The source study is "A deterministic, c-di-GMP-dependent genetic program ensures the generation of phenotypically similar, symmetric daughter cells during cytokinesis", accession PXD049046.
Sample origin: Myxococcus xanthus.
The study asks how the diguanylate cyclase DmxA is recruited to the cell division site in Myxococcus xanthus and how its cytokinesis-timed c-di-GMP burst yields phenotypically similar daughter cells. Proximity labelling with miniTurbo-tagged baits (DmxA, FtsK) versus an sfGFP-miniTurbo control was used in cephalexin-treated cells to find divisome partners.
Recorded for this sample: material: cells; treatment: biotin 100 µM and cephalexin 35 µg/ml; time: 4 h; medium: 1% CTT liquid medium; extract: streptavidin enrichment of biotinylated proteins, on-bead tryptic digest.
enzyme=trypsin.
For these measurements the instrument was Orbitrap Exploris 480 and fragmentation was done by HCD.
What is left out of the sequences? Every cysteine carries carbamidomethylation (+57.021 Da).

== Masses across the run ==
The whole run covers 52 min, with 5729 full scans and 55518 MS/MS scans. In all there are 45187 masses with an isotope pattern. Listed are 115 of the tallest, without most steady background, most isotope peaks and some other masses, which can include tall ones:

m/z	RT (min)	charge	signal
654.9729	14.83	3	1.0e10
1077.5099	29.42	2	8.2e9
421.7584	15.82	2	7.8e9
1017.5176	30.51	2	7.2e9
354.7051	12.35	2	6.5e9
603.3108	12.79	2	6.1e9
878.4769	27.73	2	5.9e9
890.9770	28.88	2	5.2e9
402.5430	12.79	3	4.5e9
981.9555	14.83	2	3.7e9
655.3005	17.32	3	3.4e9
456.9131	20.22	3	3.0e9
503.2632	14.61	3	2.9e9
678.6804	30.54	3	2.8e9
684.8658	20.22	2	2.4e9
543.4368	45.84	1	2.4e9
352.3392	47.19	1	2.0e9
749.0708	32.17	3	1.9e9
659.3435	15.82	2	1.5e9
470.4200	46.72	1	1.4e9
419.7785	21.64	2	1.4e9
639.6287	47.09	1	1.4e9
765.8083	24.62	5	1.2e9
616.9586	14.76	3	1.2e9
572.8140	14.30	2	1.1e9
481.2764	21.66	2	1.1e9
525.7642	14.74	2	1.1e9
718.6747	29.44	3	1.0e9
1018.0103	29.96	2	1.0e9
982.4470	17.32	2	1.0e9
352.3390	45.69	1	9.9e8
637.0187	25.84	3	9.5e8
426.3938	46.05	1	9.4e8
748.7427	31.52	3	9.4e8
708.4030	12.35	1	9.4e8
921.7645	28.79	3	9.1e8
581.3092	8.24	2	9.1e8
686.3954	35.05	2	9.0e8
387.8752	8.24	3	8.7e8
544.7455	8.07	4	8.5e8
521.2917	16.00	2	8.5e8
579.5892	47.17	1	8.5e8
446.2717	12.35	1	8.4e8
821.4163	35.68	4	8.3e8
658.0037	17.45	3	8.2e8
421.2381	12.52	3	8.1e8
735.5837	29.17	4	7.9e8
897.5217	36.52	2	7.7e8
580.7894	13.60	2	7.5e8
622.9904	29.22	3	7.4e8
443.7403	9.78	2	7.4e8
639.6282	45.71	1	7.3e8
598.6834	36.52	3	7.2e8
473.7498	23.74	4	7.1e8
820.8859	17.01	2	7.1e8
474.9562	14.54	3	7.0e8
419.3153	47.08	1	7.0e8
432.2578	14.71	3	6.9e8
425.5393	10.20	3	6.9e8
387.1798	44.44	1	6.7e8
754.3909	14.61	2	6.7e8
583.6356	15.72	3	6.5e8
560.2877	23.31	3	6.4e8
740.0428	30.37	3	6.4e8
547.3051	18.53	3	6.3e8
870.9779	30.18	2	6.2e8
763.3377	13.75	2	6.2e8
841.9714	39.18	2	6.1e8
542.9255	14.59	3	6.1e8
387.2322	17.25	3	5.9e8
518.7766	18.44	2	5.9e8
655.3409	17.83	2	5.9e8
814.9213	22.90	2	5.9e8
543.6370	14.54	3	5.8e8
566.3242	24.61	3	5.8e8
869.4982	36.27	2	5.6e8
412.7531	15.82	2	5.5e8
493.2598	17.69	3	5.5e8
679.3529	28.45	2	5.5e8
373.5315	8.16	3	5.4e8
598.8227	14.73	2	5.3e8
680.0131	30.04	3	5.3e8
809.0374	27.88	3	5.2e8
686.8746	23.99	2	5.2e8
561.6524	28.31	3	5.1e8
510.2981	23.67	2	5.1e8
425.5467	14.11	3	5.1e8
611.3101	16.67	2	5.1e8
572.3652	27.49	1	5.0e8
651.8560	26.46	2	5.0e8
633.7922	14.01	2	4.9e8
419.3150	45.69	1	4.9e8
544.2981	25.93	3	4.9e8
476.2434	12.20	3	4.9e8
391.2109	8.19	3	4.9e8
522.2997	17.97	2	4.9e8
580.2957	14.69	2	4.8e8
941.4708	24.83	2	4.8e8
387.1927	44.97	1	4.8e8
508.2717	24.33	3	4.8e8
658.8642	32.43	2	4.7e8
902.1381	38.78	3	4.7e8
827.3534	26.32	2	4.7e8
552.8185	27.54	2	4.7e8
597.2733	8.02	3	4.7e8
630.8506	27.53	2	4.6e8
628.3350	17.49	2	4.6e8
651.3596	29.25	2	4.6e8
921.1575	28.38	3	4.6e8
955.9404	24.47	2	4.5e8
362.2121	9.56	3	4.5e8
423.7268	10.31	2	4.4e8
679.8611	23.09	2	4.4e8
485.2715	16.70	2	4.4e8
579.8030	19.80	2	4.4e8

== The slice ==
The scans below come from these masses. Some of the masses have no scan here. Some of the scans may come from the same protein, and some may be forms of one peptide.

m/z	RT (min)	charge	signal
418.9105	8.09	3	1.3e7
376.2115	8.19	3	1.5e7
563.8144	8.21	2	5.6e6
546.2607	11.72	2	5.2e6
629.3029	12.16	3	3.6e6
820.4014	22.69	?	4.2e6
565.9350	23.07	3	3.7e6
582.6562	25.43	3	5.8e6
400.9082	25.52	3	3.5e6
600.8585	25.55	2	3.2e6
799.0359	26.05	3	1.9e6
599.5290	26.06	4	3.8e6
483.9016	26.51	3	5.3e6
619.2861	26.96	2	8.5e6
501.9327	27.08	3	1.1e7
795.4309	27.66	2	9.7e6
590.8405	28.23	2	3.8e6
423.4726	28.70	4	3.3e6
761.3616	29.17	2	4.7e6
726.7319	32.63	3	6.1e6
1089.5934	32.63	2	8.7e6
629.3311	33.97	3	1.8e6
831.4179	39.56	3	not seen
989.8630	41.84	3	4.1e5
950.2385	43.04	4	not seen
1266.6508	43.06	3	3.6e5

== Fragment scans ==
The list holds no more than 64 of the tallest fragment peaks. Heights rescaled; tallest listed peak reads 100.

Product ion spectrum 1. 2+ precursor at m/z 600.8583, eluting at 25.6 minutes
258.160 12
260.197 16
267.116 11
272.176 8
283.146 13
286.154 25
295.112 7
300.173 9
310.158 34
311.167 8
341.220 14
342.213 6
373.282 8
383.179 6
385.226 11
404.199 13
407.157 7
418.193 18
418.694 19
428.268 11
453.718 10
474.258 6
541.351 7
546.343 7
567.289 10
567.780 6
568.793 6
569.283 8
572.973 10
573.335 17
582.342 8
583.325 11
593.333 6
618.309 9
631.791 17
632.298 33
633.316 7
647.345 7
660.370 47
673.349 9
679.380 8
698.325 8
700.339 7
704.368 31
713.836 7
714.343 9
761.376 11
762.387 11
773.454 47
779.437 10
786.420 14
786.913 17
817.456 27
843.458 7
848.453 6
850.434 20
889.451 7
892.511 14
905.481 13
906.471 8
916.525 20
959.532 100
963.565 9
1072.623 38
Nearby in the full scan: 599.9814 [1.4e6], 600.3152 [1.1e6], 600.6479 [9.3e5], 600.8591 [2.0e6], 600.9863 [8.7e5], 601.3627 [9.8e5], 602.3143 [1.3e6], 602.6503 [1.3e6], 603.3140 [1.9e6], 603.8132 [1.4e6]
Peptide matches: {"KLWLSGELVR": "99%"}
Source protein: Long-chain-fatty-acid CoA ligase (MXAN_1528, Q1DC43)
Assignments:
* 573.335 = y5
* 660.370 = y6
* 773.454 = y7
* 959.532 = y8
* 1072.623 = y9
* 428.268 = b3
* 541.351 = b4

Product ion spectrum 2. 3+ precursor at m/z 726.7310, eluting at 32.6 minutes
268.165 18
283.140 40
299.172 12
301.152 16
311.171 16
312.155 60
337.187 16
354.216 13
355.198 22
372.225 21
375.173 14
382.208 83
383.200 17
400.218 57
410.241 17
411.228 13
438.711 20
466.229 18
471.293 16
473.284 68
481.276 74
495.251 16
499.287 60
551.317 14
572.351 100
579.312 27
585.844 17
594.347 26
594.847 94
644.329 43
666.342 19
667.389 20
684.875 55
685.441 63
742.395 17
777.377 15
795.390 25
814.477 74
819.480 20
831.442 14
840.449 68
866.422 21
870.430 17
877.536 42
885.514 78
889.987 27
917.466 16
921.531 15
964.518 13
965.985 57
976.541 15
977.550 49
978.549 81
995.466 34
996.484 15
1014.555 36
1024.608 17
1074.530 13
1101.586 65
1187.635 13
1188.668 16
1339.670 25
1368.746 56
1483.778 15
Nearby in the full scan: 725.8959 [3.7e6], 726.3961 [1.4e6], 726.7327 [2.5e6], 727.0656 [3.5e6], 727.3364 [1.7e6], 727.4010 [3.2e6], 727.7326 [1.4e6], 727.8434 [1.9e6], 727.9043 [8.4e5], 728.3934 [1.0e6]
Peptide matches: {"AGATVVPVDPGLSEAELVNIAR": "99%"}
Source protein: Long-chain-fatty-acid CoA ligase (MXAN_1528, Q1DC43)
Assignments:
* 473.284 = y4
* 572.351 = y5
* 685.441 = y6
* 814.477 = y7
* 885.514 = y8
* 1014.555 = y9
* 1101.586 = y10
* 1368.746 = y13
* 684.875 = y13 2+
* 1483.778 = y14
* 742.395 = y14 2+
* 840.449 = y16 2+
* 889.987 = y17 2+
* 301.152 = b4
* 400.218 = b5
* 499.287 = b6
* 964.518 = b11
* 831.442 = y16-H2O 2+
* 283.140 = b4-H2O
* 382.208 = b5-H2O
* 481.276 = b6-H2O
* 372.225 = a5
* 471.293 = a6
* 268.165 = internal-PGL
* 299.172 = internal-NIA
* 312.155 = internal-PVD
* 355.198 = internal-PGLS
* 466.229 = internal-PVDPG
* 579.312 = internal-PVDPGL

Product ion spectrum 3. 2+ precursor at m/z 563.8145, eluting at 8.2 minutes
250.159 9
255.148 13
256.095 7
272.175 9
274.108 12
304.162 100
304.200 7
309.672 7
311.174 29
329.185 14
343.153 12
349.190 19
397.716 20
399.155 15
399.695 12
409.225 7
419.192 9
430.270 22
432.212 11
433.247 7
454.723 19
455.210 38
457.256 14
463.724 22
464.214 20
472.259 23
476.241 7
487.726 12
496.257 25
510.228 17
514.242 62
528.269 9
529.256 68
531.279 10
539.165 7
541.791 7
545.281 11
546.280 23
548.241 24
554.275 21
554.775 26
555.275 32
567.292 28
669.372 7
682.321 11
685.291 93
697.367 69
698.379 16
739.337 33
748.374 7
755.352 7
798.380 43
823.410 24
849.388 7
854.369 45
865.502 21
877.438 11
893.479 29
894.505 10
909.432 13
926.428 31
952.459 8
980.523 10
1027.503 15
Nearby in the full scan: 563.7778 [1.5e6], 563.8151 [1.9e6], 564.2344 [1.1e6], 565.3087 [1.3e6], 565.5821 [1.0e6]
Peptide matches: {"SRVEPQPVSK": "90%"}
Source protein: Long-chain-fatty-acid CoA ligase (MXAN_1528, Q1DC43)
Assignments:
* 430.270 = y4
* 472.259 = b4
* 697.367 = b6
* 349.190 = b6 2+
* 397.716 = b7 2+
* 893.479 = b8
* 980.523 = b9
* 433.247 = y8-H2O 2+
* 669.372 = a6
* 865.502 = a8
Likely co-fragmented peptide: VTQLHEDER/2 at m/z 563.78, with y2 304.162, b3 329.185, y3 419.192, y5 685.291, y6 798.380

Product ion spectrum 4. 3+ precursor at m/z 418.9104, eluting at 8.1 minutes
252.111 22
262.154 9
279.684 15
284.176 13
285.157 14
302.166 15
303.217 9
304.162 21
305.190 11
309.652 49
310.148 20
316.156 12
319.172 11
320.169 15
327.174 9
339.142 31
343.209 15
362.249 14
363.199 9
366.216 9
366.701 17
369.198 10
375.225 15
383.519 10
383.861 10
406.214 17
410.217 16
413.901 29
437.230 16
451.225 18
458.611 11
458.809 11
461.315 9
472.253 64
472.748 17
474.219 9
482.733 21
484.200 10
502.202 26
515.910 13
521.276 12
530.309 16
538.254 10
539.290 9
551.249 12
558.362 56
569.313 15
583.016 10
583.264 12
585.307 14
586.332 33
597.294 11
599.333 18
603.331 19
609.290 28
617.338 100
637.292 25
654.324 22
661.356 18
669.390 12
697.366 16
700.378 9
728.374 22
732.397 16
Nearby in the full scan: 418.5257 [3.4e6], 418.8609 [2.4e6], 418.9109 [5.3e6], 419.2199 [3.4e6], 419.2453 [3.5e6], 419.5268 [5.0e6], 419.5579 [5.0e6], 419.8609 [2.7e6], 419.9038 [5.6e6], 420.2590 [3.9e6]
Compared with scan 3, the neutral mass is about 128.09 Da heavier. Recurring here: scan 3's b4 and b6. Moved by the same mass: scan 3's y4 to 558.362 (y5 here).
Peptide matches: {"SRVEPQPVSKK": "99%"}
Source protein: Long-chain-fatty-acid CoA ligase (MXAN_1528, Q1DC43)
Assignments:
* 461.315 = y4
* 558.362 = y5
* 279.684 = y5 2+
* 343.209 = b3
* 472.253 = b4
* 569.313 = b5
* 285.157 = b5 2+
* 697.366 = b6
* 669.390 = y6-NH3

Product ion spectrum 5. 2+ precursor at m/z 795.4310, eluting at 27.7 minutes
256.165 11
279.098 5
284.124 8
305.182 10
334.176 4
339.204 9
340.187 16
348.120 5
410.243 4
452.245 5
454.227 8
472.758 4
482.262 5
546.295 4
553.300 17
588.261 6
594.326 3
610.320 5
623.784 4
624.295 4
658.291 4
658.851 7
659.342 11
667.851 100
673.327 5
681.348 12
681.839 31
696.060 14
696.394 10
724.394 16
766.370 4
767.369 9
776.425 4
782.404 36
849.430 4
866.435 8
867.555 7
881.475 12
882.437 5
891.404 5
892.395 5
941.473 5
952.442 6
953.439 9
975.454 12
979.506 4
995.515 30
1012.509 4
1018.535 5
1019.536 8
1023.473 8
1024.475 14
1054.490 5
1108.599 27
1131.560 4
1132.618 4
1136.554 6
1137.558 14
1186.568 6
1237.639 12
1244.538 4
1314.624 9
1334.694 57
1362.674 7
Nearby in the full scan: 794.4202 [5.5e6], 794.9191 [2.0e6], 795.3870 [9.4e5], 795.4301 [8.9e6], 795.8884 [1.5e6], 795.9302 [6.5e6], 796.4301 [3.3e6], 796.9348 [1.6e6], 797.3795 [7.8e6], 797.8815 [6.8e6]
Peptide matches: {"AALPELNVTQTFTGK": "99%"}
Source protein: Long-chain-fatty-acid CoA ligase (MXAN_1528, Q1DC43)
Assignments:
* 305.182 = y3
* 452.245 = y4
* 553.300 = y5
* 782.404 = y7
* 881.475 = y8
* 995.515 = y9
* 1108.599 = y10
* 1237.639 = y11
* 1334.694 = y12
* 667.851 = y12 2+
* 724.394 = y13 2+
* 256.165 = b3
* 482.262 = b5
* 546.295 = y10-NH3 2+
* 610.320 = y11-H2O 2+
* 658.851 = y12-H2O 2+
* 659.342 = y12-NH3 2+
* 340.187 = internal-LPE
* 454.227 = internal-PELN

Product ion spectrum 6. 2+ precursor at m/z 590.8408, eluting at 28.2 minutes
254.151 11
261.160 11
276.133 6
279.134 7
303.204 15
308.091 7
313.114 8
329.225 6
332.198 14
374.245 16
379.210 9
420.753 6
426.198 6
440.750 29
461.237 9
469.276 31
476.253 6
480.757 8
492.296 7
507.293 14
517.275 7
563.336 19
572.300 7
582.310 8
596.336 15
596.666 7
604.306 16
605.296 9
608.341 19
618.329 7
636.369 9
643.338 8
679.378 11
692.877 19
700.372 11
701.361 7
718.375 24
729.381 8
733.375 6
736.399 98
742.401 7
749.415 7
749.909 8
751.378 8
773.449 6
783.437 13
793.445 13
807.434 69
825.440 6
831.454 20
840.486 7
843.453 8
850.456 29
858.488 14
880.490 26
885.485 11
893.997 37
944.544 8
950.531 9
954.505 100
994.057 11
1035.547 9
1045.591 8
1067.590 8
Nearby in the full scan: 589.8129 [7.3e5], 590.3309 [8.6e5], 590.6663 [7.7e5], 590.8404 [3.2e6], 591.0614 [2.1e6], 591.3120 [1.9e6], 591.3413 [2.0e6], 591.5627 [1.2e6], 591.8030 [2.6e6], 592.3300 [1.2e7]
Peptide matches: {"LLFAGATGFVGK": "99%"}
Source protein: Long-chain-fatty-acid CoA ligase (MXAN_1528, Q1DC43)
Assignments:
* 303.204 = y3
* 507.293 = y5
* 608.341 = y6
* 679.378 = y7
* 736.399 = y8
* 807.434 = y9
* 954.505 = y10
* 1067.590 = y11
* 374.245 = b3
* 276.133 = internal-FAG
* 332.198 = internal-LFA
Likely co-fragmented peptide: MNESIAMVRANVTLLEKENAK/4 at m/z 591.06, with y4 461.237, y6 718.375, y7 831.454, y8 944.544, y9 1045.591

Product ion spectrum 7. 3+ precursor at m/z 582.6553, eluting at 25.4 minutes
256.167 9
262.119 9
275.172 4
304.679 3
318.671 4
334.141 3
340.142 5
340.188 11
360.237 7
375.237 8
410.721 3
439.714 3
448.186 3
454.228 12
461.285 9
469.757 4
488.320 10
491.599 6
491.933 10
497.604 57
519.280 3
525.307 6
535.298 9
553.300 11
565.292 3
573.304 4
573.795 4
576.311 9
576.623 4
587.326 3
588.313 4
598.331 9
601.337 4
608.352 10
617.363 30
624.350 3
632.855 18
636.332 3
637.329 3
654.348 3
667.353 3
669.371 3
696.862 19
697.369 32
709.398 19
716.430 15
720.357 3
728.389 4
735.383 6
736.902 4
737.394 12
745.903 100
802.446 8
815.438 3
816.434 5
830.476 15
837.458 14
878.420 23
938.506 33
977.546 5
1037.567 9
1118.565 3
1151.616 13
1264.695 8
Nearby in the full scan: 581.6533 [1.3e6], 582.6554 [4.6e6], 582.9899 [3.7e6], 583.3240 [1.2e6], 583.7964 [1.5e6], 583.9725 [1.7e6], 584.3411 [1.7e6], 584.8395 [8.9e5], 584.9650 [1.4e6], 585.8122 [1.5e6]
Relative to scan 5, the neutral mass is about 156.10 Da heavier. Recurring here: that scan's b3. Moved by the same mass: that scan's y3 to 461.285 (y4 here), y4 to 608.352 (y5 here), y7 to 938.506 (y8 here), y9 to 1151.616 (y10 here), y10 to 1264.695 (y11 here).
Peptide matches: {"AALPELNVTQTFTGKR": "99%"}
Source protein: Long-chain-fatty-acid CoA ligase (MXAN_1528, Q1DC43)
Assignments:
* 360.237 = y3
* 461.285 = y4
* 608.352 = y5
* 304.679 = y5 2+
* 837.458 = y7
* 938.506 = y8
* 469.757 = y8 2+
* 1151.616 = y10
* 576.311 = y10 2+
* 1264.695 = y11
* 632.855 = y11 2+
* 697.369 = y12 2+
* 745.903 = y13 2+
* 497.604 = y13 3+
* 802.446 = y14 2+
* 535.298 = y14 3+
* 256.167 = b3
* 709.398 = b7
* 1037.567 = b10
* 410.721 = y7-NH3 2+
* 624.350 = y11-NH3 2+
* 736.902 = y13-H2O 2+
* 737.394 = y13-NH3 2+
* 340.188 = internal-LPE
* 454.228 = internal-PELN
* 553.300 = internal-PELNV
* 654.348 = internal-PELNVT

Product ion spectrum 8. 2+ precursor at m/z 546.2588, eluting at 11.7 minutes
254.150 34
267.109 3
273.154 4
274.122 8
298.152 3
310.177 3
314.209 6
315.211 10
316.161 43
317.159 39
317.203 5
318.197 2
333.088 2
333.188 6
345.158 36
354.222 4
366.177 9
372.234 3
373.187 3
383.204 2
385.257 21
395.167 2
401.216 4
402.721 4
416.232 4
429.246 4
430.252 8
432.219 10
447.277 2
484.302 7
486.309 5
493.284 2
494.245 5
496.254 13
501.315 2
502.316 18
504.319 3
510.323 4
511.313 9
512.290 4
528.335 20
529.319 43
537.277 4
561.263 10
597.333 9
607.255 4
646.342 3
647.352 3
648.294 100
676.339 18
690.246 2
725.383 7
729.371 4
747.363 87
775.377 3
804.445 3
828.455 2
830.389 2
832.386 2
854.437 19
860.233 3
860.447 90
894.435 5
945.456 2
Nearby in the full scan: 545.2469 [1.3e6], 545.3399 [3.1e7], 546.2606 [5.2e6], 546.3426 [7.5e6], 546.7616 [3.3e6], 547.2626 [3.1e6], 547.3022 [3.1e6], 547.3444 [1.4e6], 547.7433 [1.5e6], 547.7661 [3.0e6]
Peptide matches: {"ACLVSEDAAR": "99%"}
Source protein: Long-chain-fatty-acid CoA ligase (MXAN_1528, Q1DC43)
Assignments:
* 432.219 = y4
* 561.263 = y5
* 648.294 = y6
* 747.363 = y7
* 860.447 = y8
* 345.158 = b3
* 274.122 = internal-CL
* 373.187 = internal-CLV
Likely co-fragmented peptide: VHEQPDPLR/2 at m/z 545.78, with b3 366.177, y3 385.257, y5 597.333, y7 854.437

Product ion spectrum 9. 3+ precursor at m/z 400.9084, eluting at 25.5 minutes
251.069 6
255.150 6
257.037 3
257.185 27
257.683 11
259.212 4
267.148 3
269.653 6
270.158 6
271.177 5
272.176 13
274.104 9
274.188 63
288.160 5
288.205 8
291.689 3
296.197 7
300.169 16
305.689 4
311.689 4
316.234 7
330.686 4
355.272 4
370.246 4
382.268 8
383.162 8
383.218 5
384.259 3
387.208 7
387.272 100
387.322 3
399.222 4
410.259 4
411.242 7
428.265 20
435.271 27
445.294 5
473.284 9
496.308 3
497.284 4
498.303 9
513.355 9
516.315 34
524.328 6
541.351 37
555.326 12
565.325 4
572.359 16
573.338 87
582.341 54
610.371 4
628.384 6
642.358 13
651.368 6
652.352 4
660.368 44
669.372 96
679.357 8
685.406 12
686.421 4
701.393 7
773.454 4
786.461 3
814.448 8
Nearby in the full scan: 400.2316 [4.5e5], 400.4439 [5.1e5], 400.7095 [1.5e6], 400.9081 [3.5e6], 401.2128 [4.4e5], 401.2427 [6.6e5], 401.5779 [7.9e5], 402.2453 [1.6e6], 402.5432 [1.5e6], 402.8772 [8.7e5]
Same neutral mass as scan 1, in a different charge state and at about the same time. Recurring here: that scan's b3, b4, y5, y6 and y7.
Peptide matches: {"KLWLSGELVR": "99%"}
Source protein: Long-chain-fatty-acid CoA ligase (MXAN_1528, Q1DC43)
Assignments:
* 274.188 = y2
* 387.272 = y3
* 516.315 = y4
* 573.338 = y5
* 660.368 = y6
* 330.686 = y6 2+
* 773.454 = y7
* 428.265 = b3
* 541.351 = b4
* 271.177 = b4 2+
* 628.384 = b5
* 685.406 = b6
* 814.448 = b7
* 370.246 = y3-NH3
* 498.303 = y4-H2O
* 555.326 = y5-H2O
* 642.358 = y6-H2O
* 410.259 = b3-H2O
* 411.242 = b3-NH3
* 524.328 = b4-NH3
* 610.371 = b5-H2O
* 305.689 = b5-H2O 2+
* 513.355 = a4
* 272.176 = internal-LW-CO
* 274.104 = internal-SGE
* 300.169 = internal-LW
* 399.222 = internal-GELV

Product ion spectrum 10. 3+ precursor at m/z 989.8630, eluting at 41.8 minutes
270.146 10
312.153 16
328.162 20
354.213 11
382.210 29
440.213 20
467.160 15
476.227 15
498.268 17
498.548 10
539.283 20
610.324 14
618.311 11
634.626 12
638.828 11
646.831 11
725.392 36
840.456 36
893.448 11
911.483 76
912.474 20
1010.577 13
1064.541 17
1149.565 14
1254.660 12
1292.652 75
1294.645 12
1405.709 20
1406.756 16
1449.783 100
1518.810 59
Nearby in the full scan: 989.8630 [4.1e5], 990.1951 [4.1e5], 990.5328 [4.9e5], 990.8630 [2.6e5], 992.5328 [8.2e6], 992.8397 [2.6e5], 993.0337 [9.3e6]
Peptide matches: {"GPGGIPAGENTILDIIPVDQVAGATIGITAH": "90%"}
Source protein: Long-chain-fatty-acid CoA ligase (MXAN_1528, Q1DC43)
Assignments:
* 328.162 = y3
* 498.268 = y5
* 840.456 = y9
* 911.483 = y10
* 1010.577 = y11
* 1449.783 = y15
* 725.392 = y15 2+
* 382.210 = b5
* 1064.541 = b12
* 1292.652 = b14
* 1405.709 = b15
* 1518.810 = b16
* 618.311 = y13-H2O 2+
* 354.213 = a5
* 312.153 = internal-PVD
* 440.213 = internal-PVDQ
* 539.283 = internal-PVDQV
* 610.324 = internal-PVDQVA

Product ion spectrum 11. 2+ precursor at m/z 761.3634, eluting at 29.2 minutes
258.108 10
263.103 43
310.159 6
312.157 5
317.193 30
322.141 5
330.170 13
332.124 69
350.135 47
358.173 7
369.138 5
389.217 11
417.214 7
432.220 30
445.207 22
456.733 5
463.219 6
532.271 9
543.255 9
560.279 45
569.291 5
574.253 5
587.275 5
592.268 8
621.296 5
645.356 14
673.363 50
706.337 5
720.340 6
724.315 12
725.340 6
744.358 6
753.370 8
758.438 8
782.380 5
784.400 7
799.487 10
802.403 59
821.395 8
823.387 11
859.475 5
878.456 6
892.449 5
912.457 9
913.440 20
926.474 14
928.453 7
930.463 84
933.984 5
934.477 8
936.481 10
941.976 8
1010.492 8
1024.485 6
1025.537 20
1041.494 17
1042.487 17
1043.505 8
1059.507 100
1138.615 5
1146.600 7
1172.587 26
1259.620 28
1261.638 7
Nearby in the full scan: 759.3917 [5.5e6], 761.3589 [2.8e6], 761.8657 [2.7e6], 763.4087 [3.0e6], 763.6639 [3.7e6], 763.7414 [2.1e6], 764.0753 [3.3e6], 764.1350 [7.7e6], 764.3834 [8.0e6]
Peptide matches: {"DFSLEQELQDAAR": "99%"}
Source protein: Long-chain-fatty-acid CoA ligase (MXAN_1528, Q1DC43)
Assignments:
* 317.193 = y3
* 432.220 = y4
* 560.279 = y5
* 673.363 = y6
* 802.403 = y7
* 930.463 = y8
* 1059.507 = y9
* 1172.587 = y10
* 1259.620 = y11
* 263.103 = b2
* 350.135 = b3
* 463.219 = b4
* 543.255 = y5-NH3
* 784.400 = y7-H2O
* 912.457 = y8-H2O
* 913.440 = y8-NH3
* 456.733 = y8-H2O 2+
* 1041.494 = y9-H2O
* 1042.487 = y9-NH3
* 332.124 = b3-H2O
* 445.207 = b4-H2O
* 574.253 = b5-H2O
* 322.141 = a3
* 258.108 = internal-EQ

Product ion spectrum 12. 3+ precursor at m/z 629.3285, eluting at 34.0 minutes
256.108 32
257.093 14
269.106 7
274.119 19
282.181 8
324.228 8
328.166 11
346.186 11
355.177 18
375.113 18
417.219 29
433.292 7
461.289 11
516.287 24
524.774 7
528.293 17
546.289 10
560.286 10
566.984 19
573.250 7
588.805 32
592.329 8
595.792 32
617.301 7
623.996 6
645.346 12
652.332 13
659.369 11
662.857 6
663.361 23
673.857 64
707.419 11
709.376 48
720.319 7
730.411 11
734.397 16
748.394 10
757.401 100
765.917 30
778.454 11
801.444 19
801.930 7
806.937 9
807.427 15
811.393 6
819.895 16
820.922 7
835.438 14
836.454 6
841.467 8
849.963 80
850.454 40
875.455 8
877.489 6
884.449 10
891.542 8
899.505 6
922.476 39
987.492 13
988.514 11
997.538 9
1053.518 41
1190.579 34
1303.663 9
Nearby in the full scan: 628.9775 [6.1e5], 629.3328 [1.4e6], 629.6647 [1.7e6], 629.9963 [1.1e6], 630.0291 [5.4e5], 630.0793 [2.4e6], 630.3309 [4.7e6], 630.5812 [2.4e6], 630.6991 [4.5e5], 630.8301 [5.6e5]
Peptide matches: {"WSVPLIHMSTAFVAGNR": "99%"}
Source protein: Long-chain-fatty-acid CoA ligase (MXAN_1528, Q1DC43)
Assignments:
* 346.186 = y3
* 417.219 = y4
* 516.287 = y5
* 663.361 = y6
* 734.397 = y7
* 835.438 = y8
* 922.476 = y9
* 1053.518 = y10
* 1190.579 = y11
* 595.792 = y11 2+
* 1303.663 = y12
* 652.332 = y12 2+
* 757.401 = y14 2+
* 806.937 = y15 2+
* 850.454 = y16 2+
* 274.119 = b2
* 748.394 = y14-H2O 2+
* 256.108 = b2-H2O
* 355.177 = b3-H2O
* 269.106 = internal-HM
* 324.228 = internal-PLI
* 461.289 = internal-PLIH
* 592.329 = internal-PLIHM

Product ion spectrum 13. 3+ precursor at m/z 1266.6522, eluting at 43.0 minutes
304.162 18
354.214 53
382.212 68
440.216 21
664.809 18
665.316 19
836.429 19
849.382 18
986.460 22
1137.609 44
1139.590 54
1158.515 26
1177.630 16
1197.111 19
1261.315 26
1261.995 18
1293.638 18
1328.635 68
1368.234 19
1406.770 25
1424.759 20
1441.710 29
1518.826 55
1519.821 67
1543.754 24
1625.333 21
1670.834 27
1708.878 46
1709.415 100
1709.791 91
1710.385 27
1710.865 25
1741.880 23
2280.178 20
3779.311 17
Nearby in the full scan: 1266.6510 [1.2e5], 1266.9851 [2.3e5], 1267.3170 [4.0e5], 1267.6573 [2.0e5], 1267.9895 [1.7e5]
Compared with scan 10, the neutral mass is about 830.37 Da heavier. Recurring here: that scan's b5 and b16. Shifted by that mass: that scan's y3 to 1158.515 (y10 here), y5 to 1328.635 (y12 here), y9 to 1670.834 (y16 here), y10 to 1741.880 (y17 here), y15 to 2280.178 (y22 here).
Peptide matches: {"GPGGIPAGENTILDIIPVDQVAGATIGITAHAMDVEER": "90%"}
Source protein: Long-chain-fatty-acid CoA ligase (MXAN_1528, Q1DC43)
Assignments:
* 304.162 = y2
* 849.382 = y7
* 986.460 = y8
* 1158.515 = y10
* 1328.635 = y12
* 664.809 = y12 2+
* 1441.710 = y13
* 1670.834 = y16
* 1741.880 = y17
* 2280.178 = y22
* 1197.111 = y23 2+
* 1708.878 = y33 2+
* 382.212 = b5
* 1177.630 = b13
* 1518.826 = b16
* 1625.333 = b34-NH3 2+
* 354.214 = a5
* 440.216 = internal-PVDQ
* 665.316 = y12 2+ M+1
* 1519.821 = b16 M+1

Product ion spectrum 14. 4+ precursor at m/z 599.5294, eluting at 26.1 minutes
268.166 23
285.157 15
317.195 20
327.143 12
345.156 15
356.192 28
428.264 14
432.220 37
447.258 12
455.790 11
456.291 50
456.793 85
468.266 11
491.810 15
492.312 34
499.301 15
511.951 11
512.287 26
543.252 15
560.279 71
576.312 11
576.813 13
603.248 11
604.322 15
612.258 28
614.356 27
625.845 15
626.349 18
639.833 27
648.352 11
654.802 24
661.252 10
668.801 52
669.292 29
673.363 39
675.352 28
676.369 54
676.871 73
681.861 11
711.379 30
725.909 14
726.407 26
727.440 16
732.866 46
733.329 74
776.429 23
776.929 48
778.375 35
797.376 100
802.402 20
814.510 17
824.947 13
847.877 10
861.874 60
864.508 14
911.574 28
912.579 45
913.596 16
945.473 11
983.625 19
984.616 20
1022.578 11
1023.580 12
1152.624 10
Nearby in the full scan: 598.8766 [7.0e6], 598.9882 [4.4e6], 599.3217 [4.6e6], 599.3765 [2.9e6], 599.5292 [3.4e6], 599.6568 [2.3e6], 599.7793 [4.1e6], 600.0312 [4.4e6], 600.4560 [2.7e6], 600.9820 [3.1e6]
Compared with scan 11, the neutral mass is about 873.38 Da heavier. The peaks in common include scan 11's y3, y4, y5, y6 and y7.
Peptide matches: {"REEMDGRDFSLEQELQDAAR": "90%"}
Source protein: Long-chain-fatty-acid CoA ligase (MXAN_1528, Q1DC43)
Assignments:
* 317.195 = y3
* 432.220 = y4
* 560.279 = y5
* 673.363 = y6
* 802.402 = y7
* 612.258 = b10 2+
* 668.801 = b11 2+
* 733.329 = b12 2+
* 861.874 = b14 2+
* 543.252 = y5-NH3
* 603.248 = b10-H2O 2+
Likely co-fragmented peptide: GWTVTVESAHLSVGPVR/3 at m/z 598.99, with b3 345.156, y4 428.264, y8 864.508, y10 1022.578

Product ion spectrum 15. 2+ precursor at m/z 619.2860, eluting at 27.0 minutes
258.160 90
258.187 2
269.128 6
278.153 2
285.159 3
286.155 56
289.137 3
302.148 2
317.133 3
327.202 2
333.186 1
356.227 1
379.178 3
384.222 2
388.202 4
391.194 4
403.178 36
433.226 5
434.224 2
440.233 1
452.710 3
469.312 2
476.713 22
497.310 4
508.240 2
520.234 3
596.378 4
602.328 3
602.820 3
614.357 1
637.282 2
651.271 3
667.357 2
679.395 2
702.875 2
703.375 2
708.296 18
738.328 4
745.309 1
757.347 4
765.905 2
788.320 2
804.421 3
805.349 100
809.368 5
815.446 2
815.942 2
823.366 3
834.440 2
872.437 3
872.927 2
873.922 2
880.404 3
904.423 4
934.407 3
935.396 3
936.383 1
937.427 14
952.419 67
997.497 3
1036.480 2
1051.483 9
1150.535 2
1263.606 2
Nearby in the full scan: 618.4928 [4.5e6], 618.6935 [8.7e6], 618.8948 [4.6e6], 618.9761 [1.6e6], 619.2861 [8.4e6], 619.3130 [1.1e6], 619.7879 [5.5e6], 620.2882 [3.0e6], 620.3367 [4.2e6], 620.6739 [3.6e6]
Peptide matches: {"WVFPGMESER": "99%"}
Source protein: Long-chain-fatty-acid CoA ligase (MXAN_1528, Q1DC43)
Assignments:
* 391.194 = y3
* 520.234 = y4
* 651.271 = y5
* 708.296 = y6
* 805.349 = y7
* 403.178 = y7 2+
* 952.419 = y8
* 476.713 = y8 2+
* 1051.483 = y9
* 286.155 = b2
* 433.226 = b3
* 934.407 = b8
* 317.133 = y5-H2O 2+
* 788.320 = y7-NH3
* 935.396 = y8-NH3
* 258.160 = a2
* 302.148 = internal-FPG

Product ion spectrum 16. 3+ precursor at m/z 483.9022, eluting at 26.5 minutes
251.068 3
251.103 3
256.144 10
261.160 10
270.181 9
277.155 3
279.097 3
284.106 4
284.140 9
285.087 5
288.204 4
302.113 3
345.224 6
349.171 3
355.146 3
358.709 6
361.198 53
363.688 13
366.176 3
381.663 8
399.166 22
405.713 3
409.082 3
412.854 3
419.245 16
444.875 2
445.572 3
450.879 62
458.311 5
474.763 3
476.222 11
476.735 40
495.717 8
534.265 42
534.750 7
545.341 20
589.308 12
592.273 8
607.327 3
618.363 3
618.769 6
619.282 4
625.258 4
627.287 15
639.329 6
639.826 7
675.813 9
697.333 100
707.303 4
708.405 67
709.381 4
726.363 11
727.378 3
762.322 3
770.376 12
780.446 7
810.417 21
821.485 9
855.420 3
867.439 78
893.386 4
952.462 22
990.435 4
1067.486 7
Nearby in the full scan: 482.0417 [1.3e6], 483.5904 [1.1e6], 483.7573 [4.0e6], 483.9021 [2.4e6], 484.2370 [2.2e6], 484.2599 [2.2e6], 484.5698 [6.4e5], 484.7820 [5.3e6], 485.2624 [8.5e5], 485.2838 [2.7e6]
Peptide matches: {"VPWDPEHIDWR": "99%"}
Source protein: Long-chain-fatty-acid CoA ligase (MXAN_1528, Q1DC43)
Assignments:
* 361.198 = y2
* 476.222 = y3
* 589.308 = y4
* 726.363 = y5
* 363.688 = y5 2+
* 952.462 = y7
* 476.735 = y7 2+
* 1067.486 = y8
* 627.287 = y9 2+
* 675.813 = y10 2+
* 450.879 = y10 3+
* 618.769 = y9-NH3 2+
* 366.176 = internal-HID
* 399.166 = internal-PWD
* 592.273 = internal-PEHID
* 625.258 = internal-PWDPE
* 762.322 = internal-PWDPEH
Likely co-fragmented peptide: VGIYDMLR/2 at m/z 483.76, with b3 270.181, y2 288.204, y3 419.245, y4 534.265, y5 697.333, y6 810.417, y7 867.439

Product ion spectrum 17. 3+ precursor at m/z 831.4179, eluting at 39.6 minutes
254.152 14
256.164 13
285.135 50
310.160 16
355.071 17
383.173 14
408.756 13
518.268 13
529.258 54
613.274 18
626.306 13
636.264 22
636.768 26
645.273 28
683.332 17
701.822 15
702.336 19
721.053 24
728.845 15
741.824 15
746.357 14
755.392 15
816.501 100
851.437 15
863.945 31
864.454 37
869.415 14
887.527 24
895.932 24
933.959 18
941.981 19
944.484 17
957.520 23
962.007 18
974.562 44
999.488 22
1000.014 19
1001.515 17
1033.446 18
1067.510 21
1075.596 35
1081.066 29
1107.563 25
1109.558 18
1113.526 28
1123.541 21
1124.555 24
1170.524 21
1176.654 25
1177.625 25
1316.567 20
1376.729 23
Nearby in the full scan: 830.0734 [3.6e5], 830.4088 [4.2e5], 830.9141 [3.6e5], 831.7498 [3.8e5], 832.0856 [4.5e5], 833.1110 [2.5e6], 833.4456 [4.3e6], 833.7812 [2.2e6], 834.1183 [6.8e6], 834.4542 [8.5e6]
Peptide matches: {"HFPFPGWNEGFTTSAPLAFAGIK": "99%"}
Source protein: Long-chain-fatty-acid CoA ligase (MXAN_1528, Q1DC43)
Assignments:
* 816.501 = y8
* 408.756 = y8 2+
* 887.527 = y9
* 974.562 = y10
* 1075.596 = y11
* 1176.654 = y12
* 755.392 = y15 2+
* 933.959 = y18 2+
* 285.135 = b2
* 529.258 = b4
* 626.306 = b5
* 683.332 = b6
* 869.415 = b7
* 1316.567 = b11
* 957.520 = y10-NH3

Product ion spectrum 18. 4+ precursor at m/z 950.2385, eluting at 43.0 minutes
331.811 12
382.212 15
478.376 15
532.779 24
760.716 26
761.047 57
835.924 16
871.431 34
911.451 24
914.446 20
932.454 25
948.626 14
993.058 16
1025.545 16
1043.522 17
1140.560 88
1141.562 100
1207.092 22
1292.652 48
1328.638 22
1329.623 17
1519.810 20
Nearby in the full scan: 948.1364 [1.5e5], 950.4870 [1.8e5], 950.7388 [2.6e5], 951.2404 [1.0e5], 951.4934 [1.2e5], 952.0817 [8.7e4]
Against scan 10, this peptide measures about 830.36 Da heavier. The peaks in common include that scan's b5 and b14. Shifted by that mass, divided by the ion's charge: scan 10's y5 to 1328.638 (y12 here), y15 2+ to 1140.560 (y22 2+ here).
Peptide matches: {"GPGGIPAGENTILDIIPVDQVAGATIGITAHAMDVEER": "60%", "other": "40%"}
Source protein: Long-chain-fatty-acid CoA ligase (MXAN_1528, Q1DC43), if the peptide is right
Assignments:
* 1328.638 = y12
* 835.924 = y16 2+
* 871.431 = y17 2+
* 1140.560 = y22 2+
* 760.716 = y22 3+
* 382.212 = b5
* 1292.652 = b14
* 761.047 = y22 3+ M+1

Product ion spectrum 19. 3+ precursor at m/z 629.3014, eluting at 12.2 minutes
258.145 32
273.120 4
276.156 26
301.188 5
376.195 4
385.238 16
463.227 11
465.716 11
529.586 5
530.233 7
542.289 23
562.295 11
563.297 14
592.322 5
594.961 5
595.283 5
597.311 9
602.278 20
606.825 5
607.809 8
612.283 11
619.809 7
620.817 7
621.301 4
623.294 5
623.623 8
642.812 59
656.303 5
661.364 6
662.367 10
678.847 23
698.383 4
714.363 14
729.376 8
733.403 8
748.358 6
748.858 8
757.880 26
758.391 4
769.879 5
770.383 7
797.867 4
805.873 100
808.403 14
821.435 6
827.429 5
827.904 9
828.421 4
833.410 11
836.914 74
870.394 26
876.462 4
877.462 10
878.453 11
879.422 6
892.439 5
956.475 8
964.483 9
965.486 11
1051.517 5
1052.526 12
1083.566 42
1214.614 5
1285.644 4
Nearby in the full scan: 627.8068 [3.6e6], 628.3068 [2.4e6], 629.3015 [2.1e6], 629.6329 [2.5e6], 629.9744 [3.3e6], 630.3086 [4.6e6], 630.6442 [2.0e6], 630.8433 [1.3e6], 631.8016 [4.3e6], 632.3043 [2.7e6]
Peptide matches: {"ALDRLEEEGRDPNDEK": "90%"}
Source protein: Long-chain-fatty-acid CoA ligase (MXAN_1528, Q1DC43)
Assignments:
* 276.156 = y2
* 602.278 = y5
* 465.716 = y8 2+
* 530.233 = y9 2+
* 529.586 = y13 3+
* 698.383 = b6
* 827.429 = b7
* 956.475 = b8
* 642.812 = b11 2+
* 748.358 = b13 2+
* 805.873 = b14 2+
* 870.394 = b15 2+
* 258.145 = y2-H2O
* 623.294 = parent-H2O 3+
* 623.623 = parent-NH3 3+
* 748.858 = b13 2+ M+1

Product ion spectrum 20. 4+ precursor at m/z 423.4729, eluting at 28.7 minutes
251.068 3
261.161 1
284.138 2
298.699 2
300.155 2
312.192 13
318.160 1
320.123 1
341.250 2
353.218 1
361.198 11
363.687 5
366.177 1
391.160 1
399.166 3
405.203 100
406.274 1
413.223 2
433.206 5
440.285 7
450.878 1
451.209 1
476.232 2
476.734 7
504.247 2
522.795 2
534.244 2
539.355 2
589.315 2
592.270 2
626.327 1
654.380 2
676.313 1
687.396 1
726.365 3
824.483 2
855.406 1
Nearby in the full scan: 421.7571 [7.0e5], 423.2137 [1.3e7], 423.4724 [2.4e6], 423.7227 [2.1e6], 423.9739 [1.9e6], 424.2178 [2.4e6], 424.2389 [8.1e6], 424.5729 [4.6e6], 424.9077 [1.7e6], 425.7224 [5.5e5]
Against scan 16, the neutral mass is about 241.18 Da heavier. Recurring here: that scan's y2, y3, y4, y5, y5 2+, y7 2+ and y10 3+.
Peptide matches: {"LKVPWDPEHIDWR": "99%"}
Source protein: Long-chain-fatty-acid CoA ligase (MXAN_1528, Q1DC43)
Assignments:
* 361.198 = y2
* 476.232 = y3
* 589.315 = y4
* 726.365 = y5
* 363.687 = y5 2+
* 855.406 = y6
* 476.734 = y7 2+
* 318.160 = y7 3+
* 534.244 = y8 2+
* 450.878 = y10 3+
* 341.250 = b3
* 451.209 = y10 3+ M+1

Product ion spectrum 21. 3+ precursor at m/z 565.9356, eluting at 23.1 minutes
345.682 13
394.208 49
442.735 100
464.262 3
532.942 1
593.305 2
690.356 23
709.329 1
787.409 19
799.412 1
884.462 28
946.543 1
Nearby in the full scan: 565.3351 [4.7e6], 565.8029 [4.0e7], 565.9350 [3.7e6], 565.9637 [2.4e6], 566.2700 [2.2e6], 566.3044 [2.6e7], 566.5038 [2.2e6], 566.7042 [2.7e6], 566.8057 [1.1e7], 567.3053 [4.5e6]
Peptide matches: {"AAHWGWPNTYTYTK": "60%", "other": "40%"}
Source protein: Long-chain-fatty-acid CoA ligase (MXAN_1528, Q1DC43), if the peptide is right
Assignments:
* 709.329 = b6
Likely co-fragmented peptide: VFPPPEAFAR/2 at m/z 565.80, with y4 464.262, y5 593.305, y6 690.356, y7 787.409, y8 884.462

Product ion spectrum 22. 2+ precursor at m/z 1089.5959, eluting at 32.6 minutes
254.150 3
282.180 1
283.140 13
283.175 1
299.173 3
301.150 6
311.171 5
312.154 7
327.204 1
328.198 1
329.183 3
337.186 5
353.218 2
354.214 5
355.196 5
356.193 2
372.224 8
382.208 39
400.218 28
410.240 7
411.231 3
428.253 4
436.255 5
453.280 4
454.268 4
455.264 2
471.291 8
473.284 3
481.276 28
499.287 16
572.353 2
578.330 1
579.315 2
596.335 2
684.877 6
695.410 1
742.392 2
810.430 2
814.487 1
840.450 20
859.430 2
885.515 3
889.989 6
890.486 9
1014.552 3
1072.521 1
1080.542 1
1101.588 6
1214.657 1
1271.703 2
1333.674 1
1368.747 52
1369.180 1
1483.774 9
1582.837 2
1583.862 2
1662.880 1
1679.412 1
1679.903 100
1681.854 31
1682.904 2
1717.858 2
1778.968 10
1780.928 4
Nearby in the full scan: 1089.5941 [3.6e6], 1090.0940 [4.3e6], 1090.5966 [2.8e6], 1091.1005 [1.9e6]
The same neutral mass as scan 2, at another charge and at about the same time. The peaks in common include that scan's y9, y10, y13, y13 2+, y14, y14 2+, y16 2+ and y17 2+.
Peptide matches: {"AGATVVPVDPGLSEAELVNIAR": "99%"}
Source protein: Long-chain-fatty-acid CoA ligase (MXAN_1528, Q1DC43)
Assignments:
* 473.284 = y4
* 572.353 = y5
* 814.487 = y7
* 885.515 = y8
* 1014.552 = y9
* 1101.588 = y10
* 1214.657 = y11
* 1271.703 = y12
* 1368.747 = y13
* 684.877 = y13 2+
* 1483.774 = y14
* 742.392 = y14 2+
* 1582.837 = y15
* 1679.903 = y16
* 840.450 = y16 2+
* 1778.968 = y17
* 889.989 = y17 2+
* 301.150 = b4
* 400.218 = b5
* 499.287 = b6
* 596.335 = b7
* 695.410 = b8
* 810.430 = b9
* 1662.880 = y16-NH3
* 283.140 = b4-H2O
* 382.208 = b5-H2O
* 481.276 = b6-H2O
* 578.330 = b7-H2O
* 372.224 = a5
* 471.291 = a6
* 299.173 = internal-NIA
* 312.154 = internal-PVD
* 327.204 = internal-LVN
* 329.183 = internal-GATV
* 355.196 = internal-PGLS
* 579.315 = internal-PVDPGL
* 890.486 = y17 2+ M+1

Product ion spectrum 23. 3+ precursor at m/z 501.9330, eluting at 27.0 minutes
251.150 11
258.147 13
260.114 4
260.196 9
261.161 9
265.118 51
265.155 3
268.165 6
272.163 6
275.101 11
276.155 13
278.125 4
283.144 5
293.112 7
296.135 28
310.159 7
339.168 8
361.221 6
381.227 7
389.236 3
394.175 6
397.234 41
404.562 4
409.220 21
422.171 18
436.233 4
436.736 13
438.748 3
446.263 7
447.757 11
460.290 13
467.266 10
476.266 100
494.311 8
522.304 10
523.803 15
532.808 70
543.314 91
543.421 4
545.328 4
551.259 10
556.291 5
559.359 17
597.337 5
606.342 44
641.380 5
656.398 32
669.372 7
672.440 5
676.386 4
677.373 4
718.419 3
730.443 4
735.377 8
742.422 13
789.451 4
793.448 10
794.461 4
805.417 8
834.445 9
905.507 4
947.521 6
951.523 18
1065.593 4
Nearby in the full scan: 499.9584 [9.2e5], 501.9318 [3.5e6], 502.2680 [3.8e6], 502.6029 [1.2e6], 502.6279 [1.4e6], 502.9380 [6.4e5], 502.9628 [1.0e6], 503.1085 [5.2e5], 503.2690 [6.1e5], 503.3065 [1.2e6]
Peptide matches: {"EYFLGTHLPGLEK": "99%"}
Source protein: Long-chain-fatty-acid CoA ligase (MXAN_1528, Q1DC43)
Assignments:
* 276.155 = y2
* 389.236 = y3
* 446.263 = y4
* 543.314 = y5
* 272.163 = y5 2+
* 656.398 = y6
* 793.448 = y7
* 397.234 = y7 2+
* 447.757 = y8 2+
* 951.523 = y9
* 476.266 = y9 2+
* 532.808 = y10 2+
* 606.342 = y11 2+
* 404.562 = y11 3+
* 293.112 = b2
* 258.147 = y2-H2O
* 438.748 = y8-H2O 2+
* 467.266 = y9-H2O 2+
* 523.803 = y10-H2O 2+
* 597.337 = y11-H2O 2+
* 275.101 = b2-H2O
* 422.171 = b3-H2O
* 265.118 = a2
* 251.150 = internal-HL
* 261.161 = internal-FL
* 268.165 = internal-LPG
* 278.125 = internal-GTH-H2O
* 296.135 = internal-GTH
* 409.220 = internal-LGTH
Likely co-fragmented peptide: KYASIGDVIVVSVR/3 at m/z 502.63, with y3 361.221, y4 460.290, y5 559.359, y6 672.440, b9 947.521

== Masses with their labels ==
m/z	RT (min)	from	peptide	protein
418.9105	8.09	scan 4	SRVEPQPVSKK	Long-chain-fatty-acid CoA ligase (Q1DC43)
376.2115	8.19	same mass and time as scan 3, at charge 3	SRVEPQPVSK	Long-chain-fatty-acid CoA ligase (Q1DC43)
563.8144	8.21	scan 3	SRVEPQPVSK	Long-chain-fatty-acid CoA ligase (Q1DC43)
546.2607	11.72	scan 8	ACLVSEDAAR	Long-chain-fatty-acid CoA ligase (Q1DC43)
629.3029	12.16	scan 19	ALDRLEEEGRDPNDEK	Long-chain-fatty-acid CoA ligase (Q1DC43)
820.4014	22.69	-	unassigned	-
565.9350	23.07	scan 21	AAHWGWPNTYTYTK (uncertain)	Long-chain-fatty-acid CoA ligase (Q1DC43), if the peptide is right
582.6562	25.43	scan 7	AALPELNVTQTFTGKR	Long-chain-fatty-acid CoA ligase (Q1DC43)
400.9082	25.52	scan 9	KLWLSGELVR	Long-chain-fatty-acid CoA ligase (Q1DC43)
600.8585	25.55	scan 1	KLWLSGELVR	Long-chain-fatty-acid CoA ligase (Q1DC43)
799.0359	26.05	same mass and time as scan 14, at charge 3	REEMDGRDFSLEQELQDAAR	Long-chain-fatty-acid CoA ligase (Q1DC43)
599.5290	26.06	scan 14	REEMDGRDFSLEQELQDAAR	Long-chain-fatty-acid CoA ligase (Q1DC43)
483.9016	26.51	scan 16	VPWDPEHIDWR	Long-chain-fatty-acid CoA ligase (Q1DC43)
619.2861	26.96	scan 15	WVFPGMESER	Long-chain-fatty-acid CoA ligase (Q1DC43)
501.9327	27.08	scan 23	EYFLGTHLPGLEK	Long-chain-fatty-acid CoA ligase (Q1DC43)
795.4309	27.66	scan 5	AALPELNVTQTFTGK	Long-chain-fatty-acid CoA ligase (Q1DC43)
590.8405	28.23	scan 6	LLFAGATGFVGK	Long-chain-fatty-acid CoA ligase (Q1DC43)
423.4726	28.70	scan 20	LKVPWDPEHIDWR	Long-chain-fatty-acid CoA ligase (Q1DC43)
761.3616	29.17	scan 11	DFSLEQELQDAAR	Long-chain-fatty-acid CoA ligase (Q1DC43)
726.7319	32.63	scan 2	AGATVVPVDPGLSEAELVNIAR	Long-chain-fatty-acid CoA ligase (Q1DC43)
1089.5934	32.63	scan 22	AGATVVPVDPGLSEAELVNIAR	Long-chain-fatty-acid CoA ligase (Q1DC43)
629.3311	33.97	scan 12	WSVPLIHMSTAFVAGNR	Long-chain-fatty-acid CoA ligase (Q1DC43)
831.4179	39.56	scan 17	HFPFPGWNEGFTTSAPLAFAGIK	Long-chain-fatty-acid CoA ligase (Q1DC43)
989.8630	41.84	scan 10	GPGGIPAGENTILDIIPVDQVAGATIGITAH	Long-chain-fatty-acid CoA ligase (Q1DC43)
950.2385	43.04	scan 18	GPGGIPAGENTILDIIPVDQVAGATIGITAHAMDVEER (uncertain)	Long-chain-fatty-acid CoA ligase (Q1DC43), if the peptide is right
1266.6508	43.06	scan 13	GPGGIPAGENTILDIIPVDQVAGATIGITAHAMDVEER	Long-chain-fatty-acid CoA ligase (Q1DC43)

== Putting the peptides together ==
- Scans 1, 2, 3, 4, 5, 6, 7, 8, 9, 10, 11, 12, 13, 14, 15, 16, 17, 19, 20, 22 and 23: 19 peptides of Long-chain-fatty-acid CoA ligase (MXAN_1528, Q1DC43). These scans cover residues 2-29, 155-171, 188-207, 229-244, 255-264, 311-371, 416-426, 516-551, 638-659 and 665-674 of its 1470 residues. Scans 18 and 21 may belong here too.